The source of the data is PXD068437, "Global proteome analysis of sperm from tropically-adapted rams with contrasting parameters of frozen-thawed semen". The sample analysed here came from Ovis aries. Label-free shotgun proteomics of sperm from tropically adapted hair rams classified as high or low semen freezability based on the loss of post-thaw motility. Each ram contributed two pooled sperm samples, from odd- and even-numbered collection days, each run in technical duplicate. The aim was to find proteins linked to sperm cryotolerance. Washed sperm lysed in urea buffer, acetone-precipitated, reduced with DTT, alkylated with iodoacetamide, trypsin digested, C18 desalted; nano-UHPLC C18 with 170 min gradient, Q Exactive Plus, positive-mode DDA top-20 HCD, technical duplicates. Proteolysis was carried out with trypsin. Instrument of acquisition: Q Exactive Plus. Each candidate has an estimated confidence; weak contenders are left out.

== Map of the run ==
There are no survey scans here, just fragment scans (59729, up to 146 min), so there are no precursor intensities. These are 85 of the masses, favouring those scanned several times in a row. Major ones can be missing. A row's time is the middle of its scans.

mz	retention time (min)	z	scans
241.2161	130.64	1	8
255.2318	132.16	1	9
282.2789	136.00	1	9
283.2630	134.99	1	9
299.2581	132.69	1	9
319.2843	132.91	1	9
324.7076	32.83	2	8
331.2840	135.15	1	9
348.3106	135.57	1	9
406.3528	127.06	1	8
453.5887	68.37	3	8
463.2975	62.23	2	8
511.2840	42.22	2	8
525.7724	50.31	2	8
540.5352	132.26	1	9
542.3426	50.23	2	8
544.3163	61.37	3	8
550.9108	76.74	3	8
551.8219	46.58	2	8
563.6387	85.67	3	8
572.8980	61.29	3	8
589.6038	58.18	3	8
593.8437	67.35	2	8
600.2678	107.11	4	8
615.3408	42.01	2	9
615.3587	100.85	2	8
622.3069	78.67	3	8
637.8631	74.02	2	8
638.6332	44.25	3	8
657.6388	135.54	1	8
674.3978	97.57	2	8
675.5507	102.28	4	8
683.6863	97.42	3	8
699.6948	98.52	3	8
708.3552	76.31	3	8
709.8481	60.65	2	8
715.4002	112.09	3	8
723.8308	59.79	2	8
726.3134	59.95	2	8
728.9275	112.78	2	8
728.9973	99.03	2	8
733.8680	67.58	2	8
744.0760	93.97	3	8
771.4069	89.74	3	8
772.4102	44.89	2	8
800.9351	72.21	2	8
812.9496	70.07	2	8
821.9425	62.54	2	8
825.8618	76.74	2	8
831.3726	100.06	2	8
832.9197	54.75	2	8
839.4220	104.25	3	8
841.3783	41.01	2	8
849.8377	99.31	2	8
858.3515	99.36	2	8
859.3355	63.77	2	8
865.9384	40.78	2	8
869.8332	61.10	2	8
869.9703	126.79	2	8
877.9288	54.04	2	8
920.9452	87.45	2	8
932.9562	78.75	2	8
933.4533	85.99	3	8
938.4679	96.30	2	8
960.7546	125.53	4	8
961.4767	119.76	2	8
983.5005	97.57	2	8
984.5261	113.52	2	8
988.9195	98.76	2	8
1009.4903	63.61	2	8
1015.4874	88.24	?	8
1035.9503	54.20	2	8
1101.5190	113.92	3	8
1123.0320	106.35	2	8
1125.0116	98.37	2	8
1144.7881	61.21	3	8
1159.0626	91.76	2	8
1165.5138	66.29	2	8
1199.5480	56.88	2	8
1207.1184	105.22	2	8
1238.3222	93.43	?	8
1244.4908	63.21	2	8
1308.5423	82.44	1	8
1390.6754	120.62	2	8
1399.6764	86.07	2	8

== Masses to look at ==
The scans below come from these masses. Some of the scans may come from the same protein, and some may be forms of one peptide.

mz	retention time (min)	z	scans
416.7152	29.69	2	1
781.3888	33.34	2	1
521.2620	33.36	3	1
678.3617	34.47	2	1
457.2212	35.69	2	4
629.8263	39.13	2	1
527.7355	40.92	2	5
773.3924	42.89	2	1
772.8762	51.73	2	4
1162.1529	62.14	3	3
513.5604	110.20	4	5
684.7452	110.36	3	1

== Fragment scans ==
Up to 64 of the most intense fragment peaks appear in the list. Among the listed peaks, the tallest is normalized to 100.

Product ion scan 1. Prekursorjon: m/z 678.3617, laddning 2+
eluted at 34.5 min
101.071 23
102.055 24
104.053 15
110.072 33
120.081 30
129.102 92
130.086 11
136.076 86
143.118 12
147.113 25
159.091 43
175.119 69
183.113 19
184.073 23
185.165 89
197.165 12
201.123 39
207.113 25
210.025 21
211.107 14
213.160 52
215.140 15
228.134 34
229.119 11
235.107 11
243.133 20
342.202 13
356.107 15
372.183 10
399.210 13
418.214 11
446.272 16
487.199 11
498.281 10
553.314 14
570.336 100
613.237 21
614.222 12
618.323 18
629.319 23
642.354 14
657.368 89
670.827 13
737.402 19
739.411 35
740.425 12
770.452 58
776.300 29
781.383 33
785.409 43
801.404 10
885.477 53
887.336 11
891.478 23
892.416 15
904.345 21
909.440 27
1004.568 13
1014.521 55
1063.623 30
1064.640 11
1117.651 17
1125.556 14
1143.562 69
First choice: VLEEDLSPAVQR [almost certain, 99%]
Protein: Radial spoke head 14 homolog (JEQ12_007544, A0A835ZY25)
Annotation:
* 570.336 = y5
* 657.368 = y6
* 185.165 = a2
* 1143.562 = y10
* 175.119 = y1
* 770.452 = y7
* 1014.521 = y9
* 885.477 = y8
* 213.160 = b2
* 102.055 = imm(E)
* 101.071 = imm(Q)
* 553.314 = y5-NH3
* 1125.556 = y10-H2O
* 342.202 = b3

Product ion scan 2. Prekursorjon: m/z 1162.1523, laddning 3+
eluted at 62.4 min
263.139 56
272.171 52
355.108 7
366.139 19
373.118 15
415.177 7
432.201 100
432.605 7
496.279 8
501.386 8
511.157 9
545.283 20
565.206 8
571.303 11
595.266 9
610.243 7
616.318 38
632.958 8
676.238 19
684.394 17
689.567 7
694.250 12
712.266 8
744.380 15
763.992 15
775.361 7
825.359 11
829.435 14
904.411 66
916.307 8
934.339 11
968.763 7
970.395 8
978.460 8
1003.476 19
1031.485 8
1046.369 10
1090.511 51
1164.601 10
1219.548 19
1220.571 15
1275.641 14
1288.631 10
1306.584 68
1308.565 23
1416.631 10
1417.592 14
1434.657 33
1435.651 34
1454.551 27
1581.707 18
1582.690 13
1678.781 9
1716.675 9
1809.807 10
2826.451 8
First choice: ETC(+57.02)SSFIYGGC(+57.02)QGNNNNFQSESVC(+57.02)QAIC(+57.02)PR [almost certain, 99%]
Protein: Uncharacterized protein (A0AC11BX69)
Annotation:
* 432.201 = y3
* 1306.584 = y11
* 904.411 = y7
* 272.171 = y2
* 1090.511 = y9
* 616.318 = y5
* 1435.651 = y12 iso1
* 1434.657 = y12
* 545.283 = y4
* 1003.476 = y8
* 1219.548 = y10
* 1581.707 = y13
* 373.118 = b3-H2O
* 744.380 = y6
* 1417.592 = y12-NH3
* 694.250 = b6-H2O
* 825.359 = b7
* 1809.807 = y15
* 1416.631 = y12-H2O
* 970.395 = b8-H2O
* 712.266 = b6
* 415.177 = y3-NH3

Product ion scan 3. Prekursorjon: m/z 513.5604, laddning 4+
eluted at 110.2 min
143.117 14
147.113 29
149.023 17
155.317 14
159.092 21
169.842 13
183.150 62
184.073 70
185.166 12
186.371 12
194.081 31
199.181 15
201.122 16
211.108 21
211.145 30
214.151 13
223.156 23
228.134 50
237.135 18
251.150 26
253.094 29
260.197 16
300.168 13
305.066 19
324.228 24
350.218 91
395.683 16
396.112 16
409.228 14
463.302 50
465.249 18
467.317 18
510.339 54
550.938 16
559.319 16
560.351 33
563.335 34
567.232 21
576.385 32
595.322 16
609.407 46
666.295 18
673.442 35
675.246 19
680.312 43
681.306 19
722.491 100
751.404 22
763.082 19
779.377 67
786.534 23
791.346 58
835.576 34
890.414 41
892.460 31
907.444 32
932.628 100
First choice: VQLWQHDVIPILVHLLK [almost certain, 99%]
Protein: Radial spoke head 14 homolog (JEQ12_007544, A0A835ZY25)
Annotation:
* 932.628 = y8
* 722.491 = y6
* 350.218 = internal-LVH
* 510.339 = y4
* 463.302 = internal-ILVH
* 228.134 = b2
* 609.407 = y5
* 890.414 = b7-NH3
* 673.442 = internal-PILVHL
* 835.576 = y7
* 560.351 = internal-PILVH
* 907.444 = b7
* 147.113 = y1
* 324.228 = internal-IPI
* 211.108 = b2-NH3
* 159.092 = imm(W)
* 567.232 = internal-WQHD
* 465.249 = internal-HDVI
* 260.197 = y2

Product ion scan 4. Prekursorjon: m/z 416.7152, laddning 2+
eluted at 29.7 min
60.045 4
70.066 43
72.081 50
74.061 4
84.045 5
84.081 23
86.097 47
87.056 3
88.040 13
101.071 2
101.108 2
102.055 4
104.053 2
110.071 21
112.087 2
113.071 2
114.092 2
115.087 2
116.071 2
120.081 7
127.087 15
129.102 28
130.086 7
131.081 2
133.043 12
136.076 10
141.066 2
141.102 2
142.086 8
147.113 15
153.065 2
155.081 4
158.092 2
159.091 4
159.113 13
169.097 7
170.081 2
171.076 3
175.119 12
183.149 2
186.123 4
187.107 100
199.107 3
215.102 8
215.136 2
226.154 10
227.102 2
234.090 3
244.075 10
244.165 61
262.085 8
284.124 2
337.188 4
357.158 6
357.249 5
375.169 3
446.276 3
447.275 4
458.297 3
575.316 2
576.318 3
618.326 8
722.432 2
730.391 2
First choice: DVC(+57.02)TLPK [almost certain, 99%]
Protein: Uncharacterized protein (A0AC11BX69)
Annotation:
* 187.107 = a2
* 244.165 = y2
* 72.081 = imm(V)
* 86.097 = imm(L/I)
* 70.066 = imm(P)
* 129.102 = y1-H2O
* 84.081 = imm(K-NH3)
* 147.113 = y1
* 88.040 = a1
* 133.043 = imm(C(cam))
* 226.154 = y2-H2O
* 244.075 = internal-C(+57.02)T-H2O
* 618.326 = y5
* 215.102 = b2
* 262.085 = internal-C(+57.02)T
* 130.086 = y1-NH3
* 357.158 = internal-C(+57.02)TL-H2O
* 357.249 = y3
* 74.061 = imm(T)
* 458.297 = y4
* 375.169 = internal-C(+57.02)TL
* 234.090 = internal-C(+57.02)T-CO
* 101.108 = imm(K)

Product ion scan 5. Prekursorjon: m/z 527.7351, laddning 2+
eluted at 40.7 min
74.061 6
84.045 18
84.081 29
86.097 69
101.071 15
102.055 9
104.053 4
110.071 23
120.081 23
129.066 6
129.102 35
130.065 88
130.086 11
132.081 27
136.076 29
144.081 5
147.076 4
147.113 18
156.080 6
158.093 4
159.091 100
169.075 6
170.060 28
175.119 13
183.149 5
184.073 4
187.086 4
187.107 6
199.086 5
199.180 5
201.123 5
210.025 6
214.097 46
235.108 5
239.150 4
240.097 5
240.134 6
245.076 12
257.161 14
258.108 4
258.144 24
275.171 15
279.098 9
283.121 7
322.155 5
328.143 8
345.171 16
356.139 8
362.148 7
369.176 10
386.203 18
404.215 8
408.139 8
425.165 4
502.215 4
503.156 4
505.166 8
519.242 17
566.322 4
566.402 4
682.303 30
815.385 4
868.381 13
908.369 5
First choice: WWYDEQK [almost certain, 99%]
Protein: Uncharacterized protein (A0AC11BX69)
Annotation:
* 159.091 = imm(W)
* 129.102 = y1-H2O
* 682.303 = y5
* 84.081 = imm(K-NH3)
* 136.076 = imm(Y)
* 258.144 = y2-NH3
* 386.203 = y3-H2O
* 147.113 = y1
* 84.045 = imm(E-H2O)
* 519.242 = y4
* 345.171 = a2
* 101.071 = imm(Q)
* 275.171 = y2
* 257.161 = y2-H2O
* 868.381 = y6
* 130.086 = y1-NH3
* 102.055 = imm(E)
* 408.139 = internal-YDE
* 404.215 = y3
* 502.215 = y4-NH3

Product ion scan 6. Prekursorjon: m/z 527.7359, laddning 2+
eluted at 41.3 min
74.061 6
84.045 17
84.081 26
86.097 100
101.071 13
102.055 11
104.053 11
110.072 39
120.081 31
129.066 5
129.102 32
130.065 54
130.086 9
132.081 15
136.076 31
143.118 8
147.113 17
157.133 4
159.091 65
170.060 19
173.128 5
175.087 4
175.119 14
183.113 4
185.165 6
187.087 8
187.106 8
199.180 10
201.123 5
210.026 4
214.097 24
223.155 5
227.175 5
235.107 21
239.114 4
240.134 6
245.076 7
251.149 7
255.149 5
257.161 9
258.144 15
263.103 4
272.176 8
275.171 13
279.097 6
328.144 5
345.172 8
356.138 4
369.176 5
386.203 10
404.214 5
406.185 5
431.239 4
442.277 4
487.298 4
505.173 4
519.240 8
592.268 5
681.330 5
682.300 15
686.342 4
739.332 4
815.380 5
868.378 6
Same precursor as scan 5. Shared peaks include that scan's y1, y2, y3, y4, y5 and y6.
First choice: WWYDEQK [almost certain, 99%]
Protein: Uncharacterized protein (A0AC11BX69)
Annotation:
* 159.091 = imm(W)
* 129.102 = y1-H2O
* 136.076 = imm(Y)
* 84.081 = imm(K-NH3)
* 147.113 = y1
* 84.045 = imm(E-H2O)
* 682.300 = y5
* 258.144 = y2-NH3
* 101.071 = imm(Q)
* 275.171 = y2
* 102.055 = imm(E)
* 386.203 = y3-H2O
* 257.161 = y2-H2O
* 130.086 = y1-NH3
* 519.240 = y4
* 345.172 = a2
* 868.378 = y6
* 404.214 = y3

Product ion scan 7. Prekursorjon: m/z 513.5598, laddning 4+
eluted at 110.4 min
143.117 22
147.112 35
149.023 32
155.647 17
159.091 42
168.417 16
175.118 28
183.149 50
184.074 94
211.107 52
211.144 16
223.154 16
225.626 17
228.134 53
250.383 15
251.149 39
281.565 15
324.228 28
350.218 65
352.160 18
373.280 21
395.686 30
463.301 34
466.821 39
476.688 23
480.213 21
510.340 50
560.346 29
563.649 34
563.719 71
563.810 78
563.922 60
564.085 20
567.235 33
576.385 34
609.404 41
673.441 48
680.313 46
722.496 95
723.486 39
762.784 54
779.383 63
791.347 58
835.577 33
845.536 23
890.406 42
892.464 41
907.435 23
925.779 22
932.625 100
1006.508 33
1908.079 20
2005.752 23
The same precursor as scan 3 and at about the same time. Recurring here: that scan's b2, b7, y1, y4, y5, y6, y7 and y8.
First choice: VQLWQHDVIPILVHLLK [almost certain, 99%]
Protein: Radial spoke head 14 homolog (JEQ12_007544, A0A835ZY25)
Annotation:
* 932.625 = y8
* 722.496 = y6
* 350.218 = internal-LVH
* 228.134 = b2
* 211.107 = b2-NH3
* 510.340 = y4
* 673.441 = internal-PILVHL
* 159.091 = imm(W)
* 890.406 = b7-NH3
* 609.404 = y5
* 466.821 = y8 2+
* 147.112 = y1
* 463.301 = internal-ILVH
* 1006.508 = b8
* 835.577 = y7
* 324.228 = internal-IPI
* 907.435 = b7
* 373.280 = y3
* 352.160 = internal-HDV

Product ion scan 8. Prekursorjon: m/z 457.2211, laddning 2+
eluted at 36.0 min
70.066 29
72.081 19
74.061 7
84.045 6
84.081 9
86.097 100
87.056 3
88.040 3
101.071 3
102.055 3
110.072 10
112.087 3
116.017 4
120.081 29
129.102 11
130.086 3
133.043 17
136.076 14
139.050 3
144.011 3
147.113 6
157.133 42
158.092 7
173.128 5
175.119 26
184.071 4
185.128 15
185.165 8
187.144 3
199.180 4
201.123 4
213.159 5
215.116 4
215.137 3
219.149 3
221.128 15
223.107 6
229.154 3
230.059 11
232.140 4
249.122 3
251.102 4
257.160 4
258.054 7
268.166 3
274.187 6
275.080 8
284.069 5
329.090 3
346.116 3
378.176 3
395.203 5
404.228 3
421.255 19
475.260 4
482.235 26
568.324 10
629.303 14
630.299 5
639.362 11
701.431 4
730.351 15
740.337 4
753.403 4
First choice: C(+57.02)NAFFVR [almost certain, 99%]
Protein: Uncharacterized protein (A0AC11BX69)
Annotation:
* 120.081 = imm(F)
* 175.119 = y1
* 72.081 = imm(V)
* 421.255 = y3
* 133.043 = a1
* 639.362 = y5
* 568.324 = y4
* 275.080 = b2
* 158.092 = y1-NH3
* 258.054 = b2-NH3
* 274.187 = y2
* 753.403 = y6
* 257.160 = y2-NH3
* 346.116 = b3
* 87.056 = imm(N)
* 112.087 = imm(R-NH3)
* 404.228 = y3-NH3
* 329.090 = b3-NH3

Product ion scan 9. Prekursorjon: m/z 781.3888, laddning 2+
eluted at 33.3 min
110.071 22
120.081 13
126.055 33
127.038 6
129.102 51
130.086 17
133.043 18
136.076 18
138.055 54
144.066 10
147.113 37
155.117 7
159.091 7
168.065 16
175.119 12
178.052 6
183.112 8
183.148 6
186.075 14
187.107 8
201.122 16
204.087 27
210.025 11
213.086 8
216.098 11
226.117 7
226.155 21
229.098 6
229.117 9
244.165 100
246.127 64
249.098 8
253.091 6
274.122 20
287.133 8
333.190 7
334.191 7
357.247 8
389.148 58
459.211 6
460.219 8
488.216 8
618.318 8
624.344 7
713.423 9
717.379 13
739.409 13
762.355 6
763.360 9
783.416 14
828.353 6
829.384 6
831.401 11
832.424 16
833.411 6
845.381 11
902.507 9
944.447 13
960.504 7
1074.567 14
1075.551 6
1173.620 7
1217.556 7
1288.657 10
Relative to scan 4, this peptide measures about 729.35 Da heavier. Shared peaks include scan 4's y1, y2, y3 and y5. Shifted by that mass: that scan's b2 to 944.447 (b8 here).
First choice: C(+57.02)LDVNKDVC(+57.02)TLPK [almost certain, 99%]
Protein: Uncharacterized protein (A0AC11BX69)
Annotation:
* 244.165 = y2
* 246.127 = a2
* 389.148 = b3
* 129.102 = y1-H2O
* 147.113 = y1
* 226.155 = y2-H2O
* 274.122 = b2
* 133.043 = a1
* 130.086 = y1-NH3
* 201.122 = internal-LD-CO
* 832.424 = y7
* 1074.567 = y9
* 944.447 = b8
* 845.381 = b7
* 1288.657 = y11
* 229.117 = internal-LD
* 460.219 = a4
* 618.318 = y5
* 488.216 = b4
* 357.247 = y3
* 960.504 = y8
* 1173.620 = y10
* 828.353 = b7-NH3

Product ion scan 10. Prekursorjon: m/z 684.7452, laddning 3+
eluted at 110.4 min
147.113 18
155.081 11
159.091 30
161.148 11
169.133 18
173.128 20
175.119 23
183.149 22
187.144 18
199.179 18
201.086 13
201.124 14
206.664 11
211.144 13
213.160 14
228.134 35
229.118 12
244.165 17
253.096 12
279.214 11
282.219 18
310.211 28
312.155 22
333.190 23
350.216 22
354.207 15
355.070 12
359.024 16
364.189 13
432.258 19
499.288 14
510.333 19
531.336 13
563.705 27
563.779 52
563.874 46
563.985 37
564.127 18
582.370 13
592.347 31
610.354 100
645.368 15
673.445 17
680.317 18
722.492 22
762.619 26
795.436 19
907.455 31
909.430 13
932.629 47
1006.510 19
First choice: VQLWQHDVIPILVHLLK selected as M+1 [almost certain, 99%]
Protein: Radial spoke head 14 homolog (JEQ12_007544, A0A835ZY25)
Annotation:
* 932.629 = y8
* 228.134 = b2
* 159.091 = imm(W)
* 310.211 = internal-VIP
* 350.216 = internal-LVH
* 722.492 = y6
* 1006.510 = b8
* 187.144 = y3 2+
* 147.113 = y1

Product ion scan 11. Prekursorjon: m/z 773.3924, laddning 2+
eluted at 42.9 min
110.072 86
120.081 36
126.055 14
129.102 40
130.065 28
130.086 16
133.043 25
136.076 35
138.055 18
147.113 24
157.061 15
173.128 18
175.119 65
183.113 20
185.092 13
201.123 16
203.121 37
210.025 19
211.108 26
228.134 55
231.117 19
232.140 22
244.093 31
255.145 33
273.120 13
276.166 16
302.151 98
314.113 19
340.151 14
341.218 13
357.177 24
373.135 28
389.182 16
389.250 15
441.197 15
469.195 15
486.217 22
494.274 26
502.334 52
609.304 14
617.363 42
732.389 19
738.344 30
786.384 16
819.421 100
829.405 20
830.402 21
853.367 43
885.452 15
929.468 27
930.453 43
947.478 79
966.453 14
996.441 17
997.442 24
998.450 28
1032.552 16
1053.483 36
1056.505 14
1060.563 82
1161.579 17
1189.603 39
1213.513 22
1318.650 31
First choice: LNEELQSDDLLTR [almost certain, 99%]
Protein: Radial spoke head 14 homolog (JEQ12_007544, A0A835ZY25)
Annotation:
* 819.421 = y7
* 1060.563 = y9
* 947.478 = y8
* 175.119 = y1
* 228.134 = b2
* 502.334 = y4
* 930.453 = y8-NH3
* 617.363 = y5
* 1189.603 = y10
* 1318.650 = y11
* 244.093 = internal-NE
* 373.135 = internal-NEE
* 929.468 = y8-H2O
* 211.108 = b2-NH3
* 357.177 = b3
* 486.217 = b4
* 732.389 = y6
* 276.166 = y2
* 389.250 = y3
* 469.195 = b4-NH3
* 340.151 = b3-NH3

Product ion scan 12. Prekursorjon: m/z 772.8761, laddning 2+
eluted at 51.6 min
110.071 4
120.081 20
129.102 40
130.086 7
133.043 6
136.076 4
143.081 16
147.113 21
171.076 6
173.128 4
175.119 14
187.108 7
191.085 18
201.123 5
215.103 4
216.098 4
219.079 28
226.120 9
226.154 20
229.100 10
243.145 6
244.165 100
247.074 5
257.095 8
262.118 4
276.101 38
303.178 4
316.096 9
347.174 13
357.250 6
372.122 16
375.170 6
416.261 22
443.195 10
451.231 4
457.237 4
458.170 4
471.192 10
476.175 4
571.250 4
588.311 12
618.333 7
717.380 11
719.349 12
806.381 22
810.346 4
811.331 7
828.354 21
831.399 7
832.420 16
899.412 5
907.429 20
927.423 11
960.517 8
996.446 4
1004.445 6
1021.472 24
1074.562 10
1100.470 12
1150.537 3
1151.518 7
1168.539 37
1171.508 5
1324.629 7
Relative to scan 9, the neutral mass is about 17.03 Da lighter. The peaks in common include scan 9's y1, y2, y3, y5, y7, y8 and y9. Moved by the same mass: scan 9's b2 to 257.095, b3 to 372.122, b4 to 471.192, b7 to 828.354, b8 to 927.423.
First choice: C(+39.99)LDVNKDVC(+57.02)TLPK [more likely than not, 75%]
Protein: Uncharacterized protein (A0AC11BX69), if the peptide is right
Annotation:
* 244.165 = y2
* 129.102 = y1-H2O
* 828.354 = b7
* 147.113 = y1
* 226.154 = y2-H2O
* 372.122 = b3
* 832.420 = y7
* 927.423 = b8
* 1074.562 = y9
* 443.195 = a4
* 471.192 = b4
* 229.100 = a2
* 960.517 = y8
* 257.095 = b2
* 130.086 = y1-NH3
* 618.333 = y5
* 811.331 = b7-NH3
* 375.170 = internal-C(+57.02)TL
* 357.250 = y3
* 133.043 = imm(C(cam))
* 810.346 = b7-H2O
* 457.237 = internal-DVNK

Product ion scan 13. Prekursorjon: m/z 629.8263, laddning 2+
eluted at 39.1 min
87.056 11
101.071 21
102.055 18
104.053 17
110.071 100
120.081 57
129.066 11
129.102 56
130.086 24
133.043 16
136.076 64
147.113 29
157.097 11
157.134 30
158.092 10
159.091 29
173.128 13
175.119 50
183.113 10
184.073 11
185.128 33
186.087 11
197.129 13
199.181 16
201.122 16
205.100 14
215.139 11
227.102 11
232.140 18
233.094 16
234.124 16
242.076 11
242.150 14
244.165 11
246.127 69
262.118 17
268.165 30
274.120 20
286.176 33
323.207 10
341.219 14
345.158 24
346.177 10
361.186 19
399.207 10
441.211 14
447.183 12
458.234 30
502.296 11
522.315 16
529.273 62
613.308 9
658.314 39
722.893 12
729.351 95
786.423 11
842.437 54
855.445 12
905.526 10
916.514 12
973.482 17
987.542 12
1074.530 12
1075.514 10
First choice: ALTMLAEAPEGR [almost certain, 99%]
Protein: Radial spoke head 14 homolog (JEQ12_007544, A0A835ZY25)
Annotation:
* 729.351 = y7
* 529.273 = y5
* 842.437 = y8
* 175.119 = y1
* 658.314 = y6
* 286.176 = b3
* 185.128 = b2
* 157.134 = a2
* 458.234 = y4
* 268.165 = b3-H2O
* 361.186 = y3
* 102.055 = imm(E)
* 232.140 = y2
* 104.053 = imm(M)
* 973.482 = y9
* 441.211 = y4-NH3
* 1074.530 = y10
* 346.177 = internal-LTM
* 399.207 = b4-H2O
* 158.092 = y1-NH3

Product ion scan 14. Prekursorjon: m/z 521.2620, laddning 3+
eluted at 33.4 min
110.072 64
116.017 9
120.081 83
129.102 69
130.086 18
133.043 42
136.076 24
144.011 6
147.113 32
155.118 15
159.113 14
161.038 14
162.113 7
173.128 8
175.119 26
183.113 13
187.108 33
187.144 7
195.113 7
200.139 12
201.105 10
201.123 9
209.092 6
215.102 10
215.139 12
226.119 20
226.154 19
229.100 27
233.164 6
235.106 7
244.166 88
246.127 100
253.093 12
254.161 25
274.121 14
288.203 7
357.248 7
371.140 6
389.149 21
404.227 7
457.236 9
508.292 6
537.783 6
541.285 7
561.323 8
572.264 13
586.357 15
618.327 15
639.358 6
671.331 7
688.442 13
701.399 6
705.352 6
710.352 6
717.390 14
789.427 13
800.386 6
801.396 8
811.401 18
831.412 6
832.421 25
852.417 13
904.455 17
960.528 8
Same neutral mass as scan 9, at another charge and at about the same time. Recurring here: that scan's b2, b3, y1, y2, y3, y5 and y7.
First choice: C(+57.02)LDVNKDVC(+57.02)TLPK [almost certain, 99%]
Protein: Uncharacterized protein (A0AC11BX69)
Annotation:
* 246.127 = a2
* 244.166 = y2
* 129.102 = y1-H2O
* 133.043 = a1
* 147.113 = y1
* 832.421 = y7
* 389.149 = b3
* 226.154 = y2-H2O
* 130.086 = y1-NH3
* 618.327 = y5
* 717.390 = y6
* 274.121 = b2
* 457.236 = internal-DVNK
* 960.528 = y8
* 357.248 = y3
* 537.783 = y9 2+
* 371.140 = b3-H2O

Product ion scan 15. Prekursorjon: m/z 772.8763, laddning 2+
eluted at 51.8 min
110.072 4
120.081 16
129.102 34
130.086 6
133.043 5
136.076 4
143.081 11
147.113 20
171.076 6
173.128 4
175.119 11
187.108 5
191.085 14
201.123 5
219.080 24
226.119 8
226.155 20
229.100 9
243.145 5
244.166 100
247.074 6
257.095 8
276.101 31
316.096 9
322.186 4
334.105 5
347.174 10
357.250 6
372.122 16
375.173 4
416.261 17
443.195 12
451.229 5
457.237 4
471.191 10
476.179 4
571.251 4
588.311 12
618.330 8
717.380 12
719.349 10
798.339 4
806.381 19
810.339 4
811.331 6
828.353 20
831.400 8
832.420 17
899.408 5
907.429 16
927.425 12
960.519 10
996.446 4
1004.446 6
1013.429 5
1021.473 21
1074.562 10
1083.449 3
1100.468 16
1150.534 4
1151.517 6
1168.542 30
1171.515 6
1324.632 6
Compared with scan 9, this peptide measures about 17.02 Da lighter. Recurring here: scan 9's y1, y2, y3, y5, y7, y8 and y9. Shifted by that mass: that scan's b2 to 257.095, b3 to 372.122, b4 to 471.191, b7 to 828.353, b8 to 927.425.
First choice: C(+39.99)LDVNKDVC(+57.02)TLPK [more likely than not, 75%]
Protein: Uncharacterized protein (A0AC11BX69), if the peptide is right
Annotation:
* 244.166 = y2
* 129.102 = y1-H2O
* 828.353 = b7
* 147.113 = y1
* 226.155 = y2-H2O
* 832.420 = y7
* 372.122 = b3
* 927.425 = b8
* 443.195 = a4
* 471.191 = b4
* 960.519 = y8
* 1074.562 = y9
* 229.100 = a2
* 618.330 = y5
* 257.095 = b2
* 811.331 = b7-NH3
* 130.086 = y1-NH3
* 357.250 = y3
* 133.043 = imm(C(cam))
* 476.179 = internal-DVC(+57.02)T
* 375.173 = internal-C(+57.02)TL
* 457.237 = internal-DVNK
* 810.339 = b7-H2O

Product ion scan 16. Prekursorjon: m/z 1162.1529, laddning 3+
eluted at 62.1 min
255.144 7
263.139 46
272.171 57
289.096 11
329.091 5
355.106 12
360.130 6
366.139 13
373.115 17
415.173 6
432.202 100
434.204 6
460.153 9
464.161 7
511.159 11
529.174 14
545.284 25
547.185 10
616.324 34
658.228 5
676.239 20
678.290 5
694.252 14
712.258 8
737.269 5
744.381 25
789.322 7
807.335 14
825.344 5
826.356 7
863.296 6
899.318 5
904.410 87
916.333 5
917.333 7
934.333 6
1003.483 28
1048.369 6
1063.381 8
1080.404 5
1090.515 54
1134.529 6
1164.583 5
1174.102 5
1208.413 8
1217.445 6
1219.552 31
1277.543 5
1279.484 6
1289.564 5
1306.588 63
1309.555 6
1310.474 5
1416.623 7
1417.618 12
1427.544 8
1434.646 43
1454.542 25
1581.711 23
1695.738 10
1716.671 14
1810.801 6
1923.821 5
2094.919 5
Same precursor as scan 2 and at about the same time. Shared peaks include scan 2's y6, y7, y8, y9, y10, y11, y12 and y13.
First choice: ETC(+57.02)SSFIYGGC(+57.02)QGNNNNFQSESVC(+57.02)QAIC(+57.02)PR [almost certain, 99%]
Protein: Uncharacterized protein (A0AC11BX69)
Annotation:
* 432.202 = y3
* 904.410 = y7
* 1306.588 = y11
* 272.171 = y2
* 1090.515 = y9
* 1434.646 = y12
* 616.324 = y5
* 1219.552 = y10
* 1003.483 = y8
* 545.284 = y4
* 744.381 = y6
* 1581.711 = y13
* 373.115 = b3-H2O
* 694.252 = b6-H2O
* 807.335 = b7-H2O
* 1417.618 = y12-NH3
* 289.096 = internal-C(+57.02)Q
* 547.185 = b5-H2O
* 1695.738 = y14
* 460.153 = b4-H2O
* 712.258 = b6
* 255.144 = y2-NH3
* 1416.623 = y12-H2O
* 360.130 = internal-C(+57.02)QA
* 415.173 = y3-NH3
* 2094.919 = y18
* 1923.821 = y16
* 1289.564 = y11-NH3
* 825.344 = b7

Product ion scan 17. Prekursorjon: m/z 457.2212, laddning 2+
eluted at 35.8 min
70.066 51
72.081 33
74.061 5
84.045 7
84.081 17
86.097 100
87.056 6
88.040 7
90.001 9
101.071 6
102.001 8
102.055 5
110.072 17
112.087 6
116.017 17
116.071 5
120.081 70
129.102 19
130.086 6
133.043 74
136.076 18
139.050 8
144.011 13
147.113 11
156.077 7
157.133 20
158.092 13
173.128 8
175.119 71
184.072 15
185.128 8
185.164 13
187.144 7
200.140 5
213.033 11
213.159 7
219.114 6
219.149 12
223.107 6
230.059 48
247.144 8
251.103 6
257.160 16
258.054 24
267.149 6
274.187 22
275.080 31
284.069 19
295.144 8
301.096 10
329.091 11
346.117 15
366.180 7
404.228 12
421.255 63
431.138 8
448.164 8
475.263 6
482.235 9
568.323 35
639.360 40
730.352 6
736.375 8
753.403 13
The same precursor as scan 8 and at about the same time. The peaks in common include scan 8's b2, b3, y1, y2, y3, y4, y5 and y6.
First choice: C(+57.02)NAFFVR [almost certain, 99%]
Protein: Uncharacterized protein (A0AC11BX69)
Annotation:
* 133.043 = a1
* 175.119 = y1
* 120.081 = imm(F)
* 421.255 = y3
* 639.360 = y5
* 568.323 = y4
* 72.081 = imm(V)
* 275.080 = b2
* 258.054 = b2-NH3
* 274.187 = y2
* 257.160 = y2-NH3
* 346.117 = b3
* 158.092 = y1-NH3
* 753.403 = y6
* 404.228 = y3-NH3
* 219.149 = internal-FV-CO
* 329.091 = b3-NH3
* 247.144 = internal-FV
* 295.144 = internal-FF
* 736.375 = y6-NH3
* 366.180 = internal-AFF
* 267.149 = internal-FF-CO
* 112.087 = imm(R-NH3)
* 87.056 = imm(N)
* 219.114 = internal-AF

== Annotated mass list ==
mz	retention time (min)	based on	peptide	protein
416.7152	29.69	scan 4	DVC(+57.02)TLPK	Uncharacterized protein (A0AC11BX69)
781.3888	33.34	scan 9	C(+57.02)LDVNKDVC(+57.02)TLPK	Uncharacterized protein (A0AC11BX69)
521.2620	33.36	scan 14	C(+57.02)LDVNKDVC(+57.02)TLPK	Uncharacterized protein (A0AC11BX69)
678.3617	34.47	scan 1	VLEEDLSPAVQR	Radial spoke head 14 homolog (A0A835ZY25)
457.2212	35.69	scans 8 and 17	C(+57.02)NAFFVR	Uncharacterized protein (A0AC11BX69)
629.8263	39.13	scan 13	ALTMLAEAPEGR	Radial spoke head 14 homolog (A0A835ZY25)
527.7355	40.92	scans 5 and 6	WWYDEQK	Uncharacterized protein (A0AC11BX69)
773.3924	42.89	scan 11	LNEELQSDDLLTR	Radial spoke head 14 homolog (A0A835ZY25)
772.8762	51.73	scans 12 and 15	C(+39.99)LDVNKDVC(+57.02)TLPK (uncertain)	Uncharacterized protein (A0AC11BX69), if the peptide is right
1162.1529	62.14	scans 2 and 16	ETC(+57.02)SSFIYGGC(+57.02)QGNNNNFQSESVC(+57.02)QAIC(+57.02)PR	Uncharacterized protein (A0AC11BX69)
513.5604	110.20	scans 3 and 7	VQLWQHDVIPILVHLLK	Radial spoke head 14 homolog (A0A835ZY25)
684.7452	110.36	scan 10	VQLWQHDVIPILVHLLK selected as M+1	Radial spoke head 14 homolog (A0A835ZY25)

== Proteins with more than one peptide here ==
- Scans 1, 3, 7, 10, 11 and 13: 4 peptides of Radial spoke head 14 homolog (JEQ12_007544, A0A835ZY25). These scans cover residues 31-43, 262-278, 332-343 and 355-366 of its 379 residues.
- Scans 2, 4, 5, 6, 8, 9, 14, 16 and 17: 5 peptides of Uncharacterized protein (A0AC11BX69). These scans cover residues 110-122 and 127-170 of its 178 residues. Scans 12 and 15 may belong here too.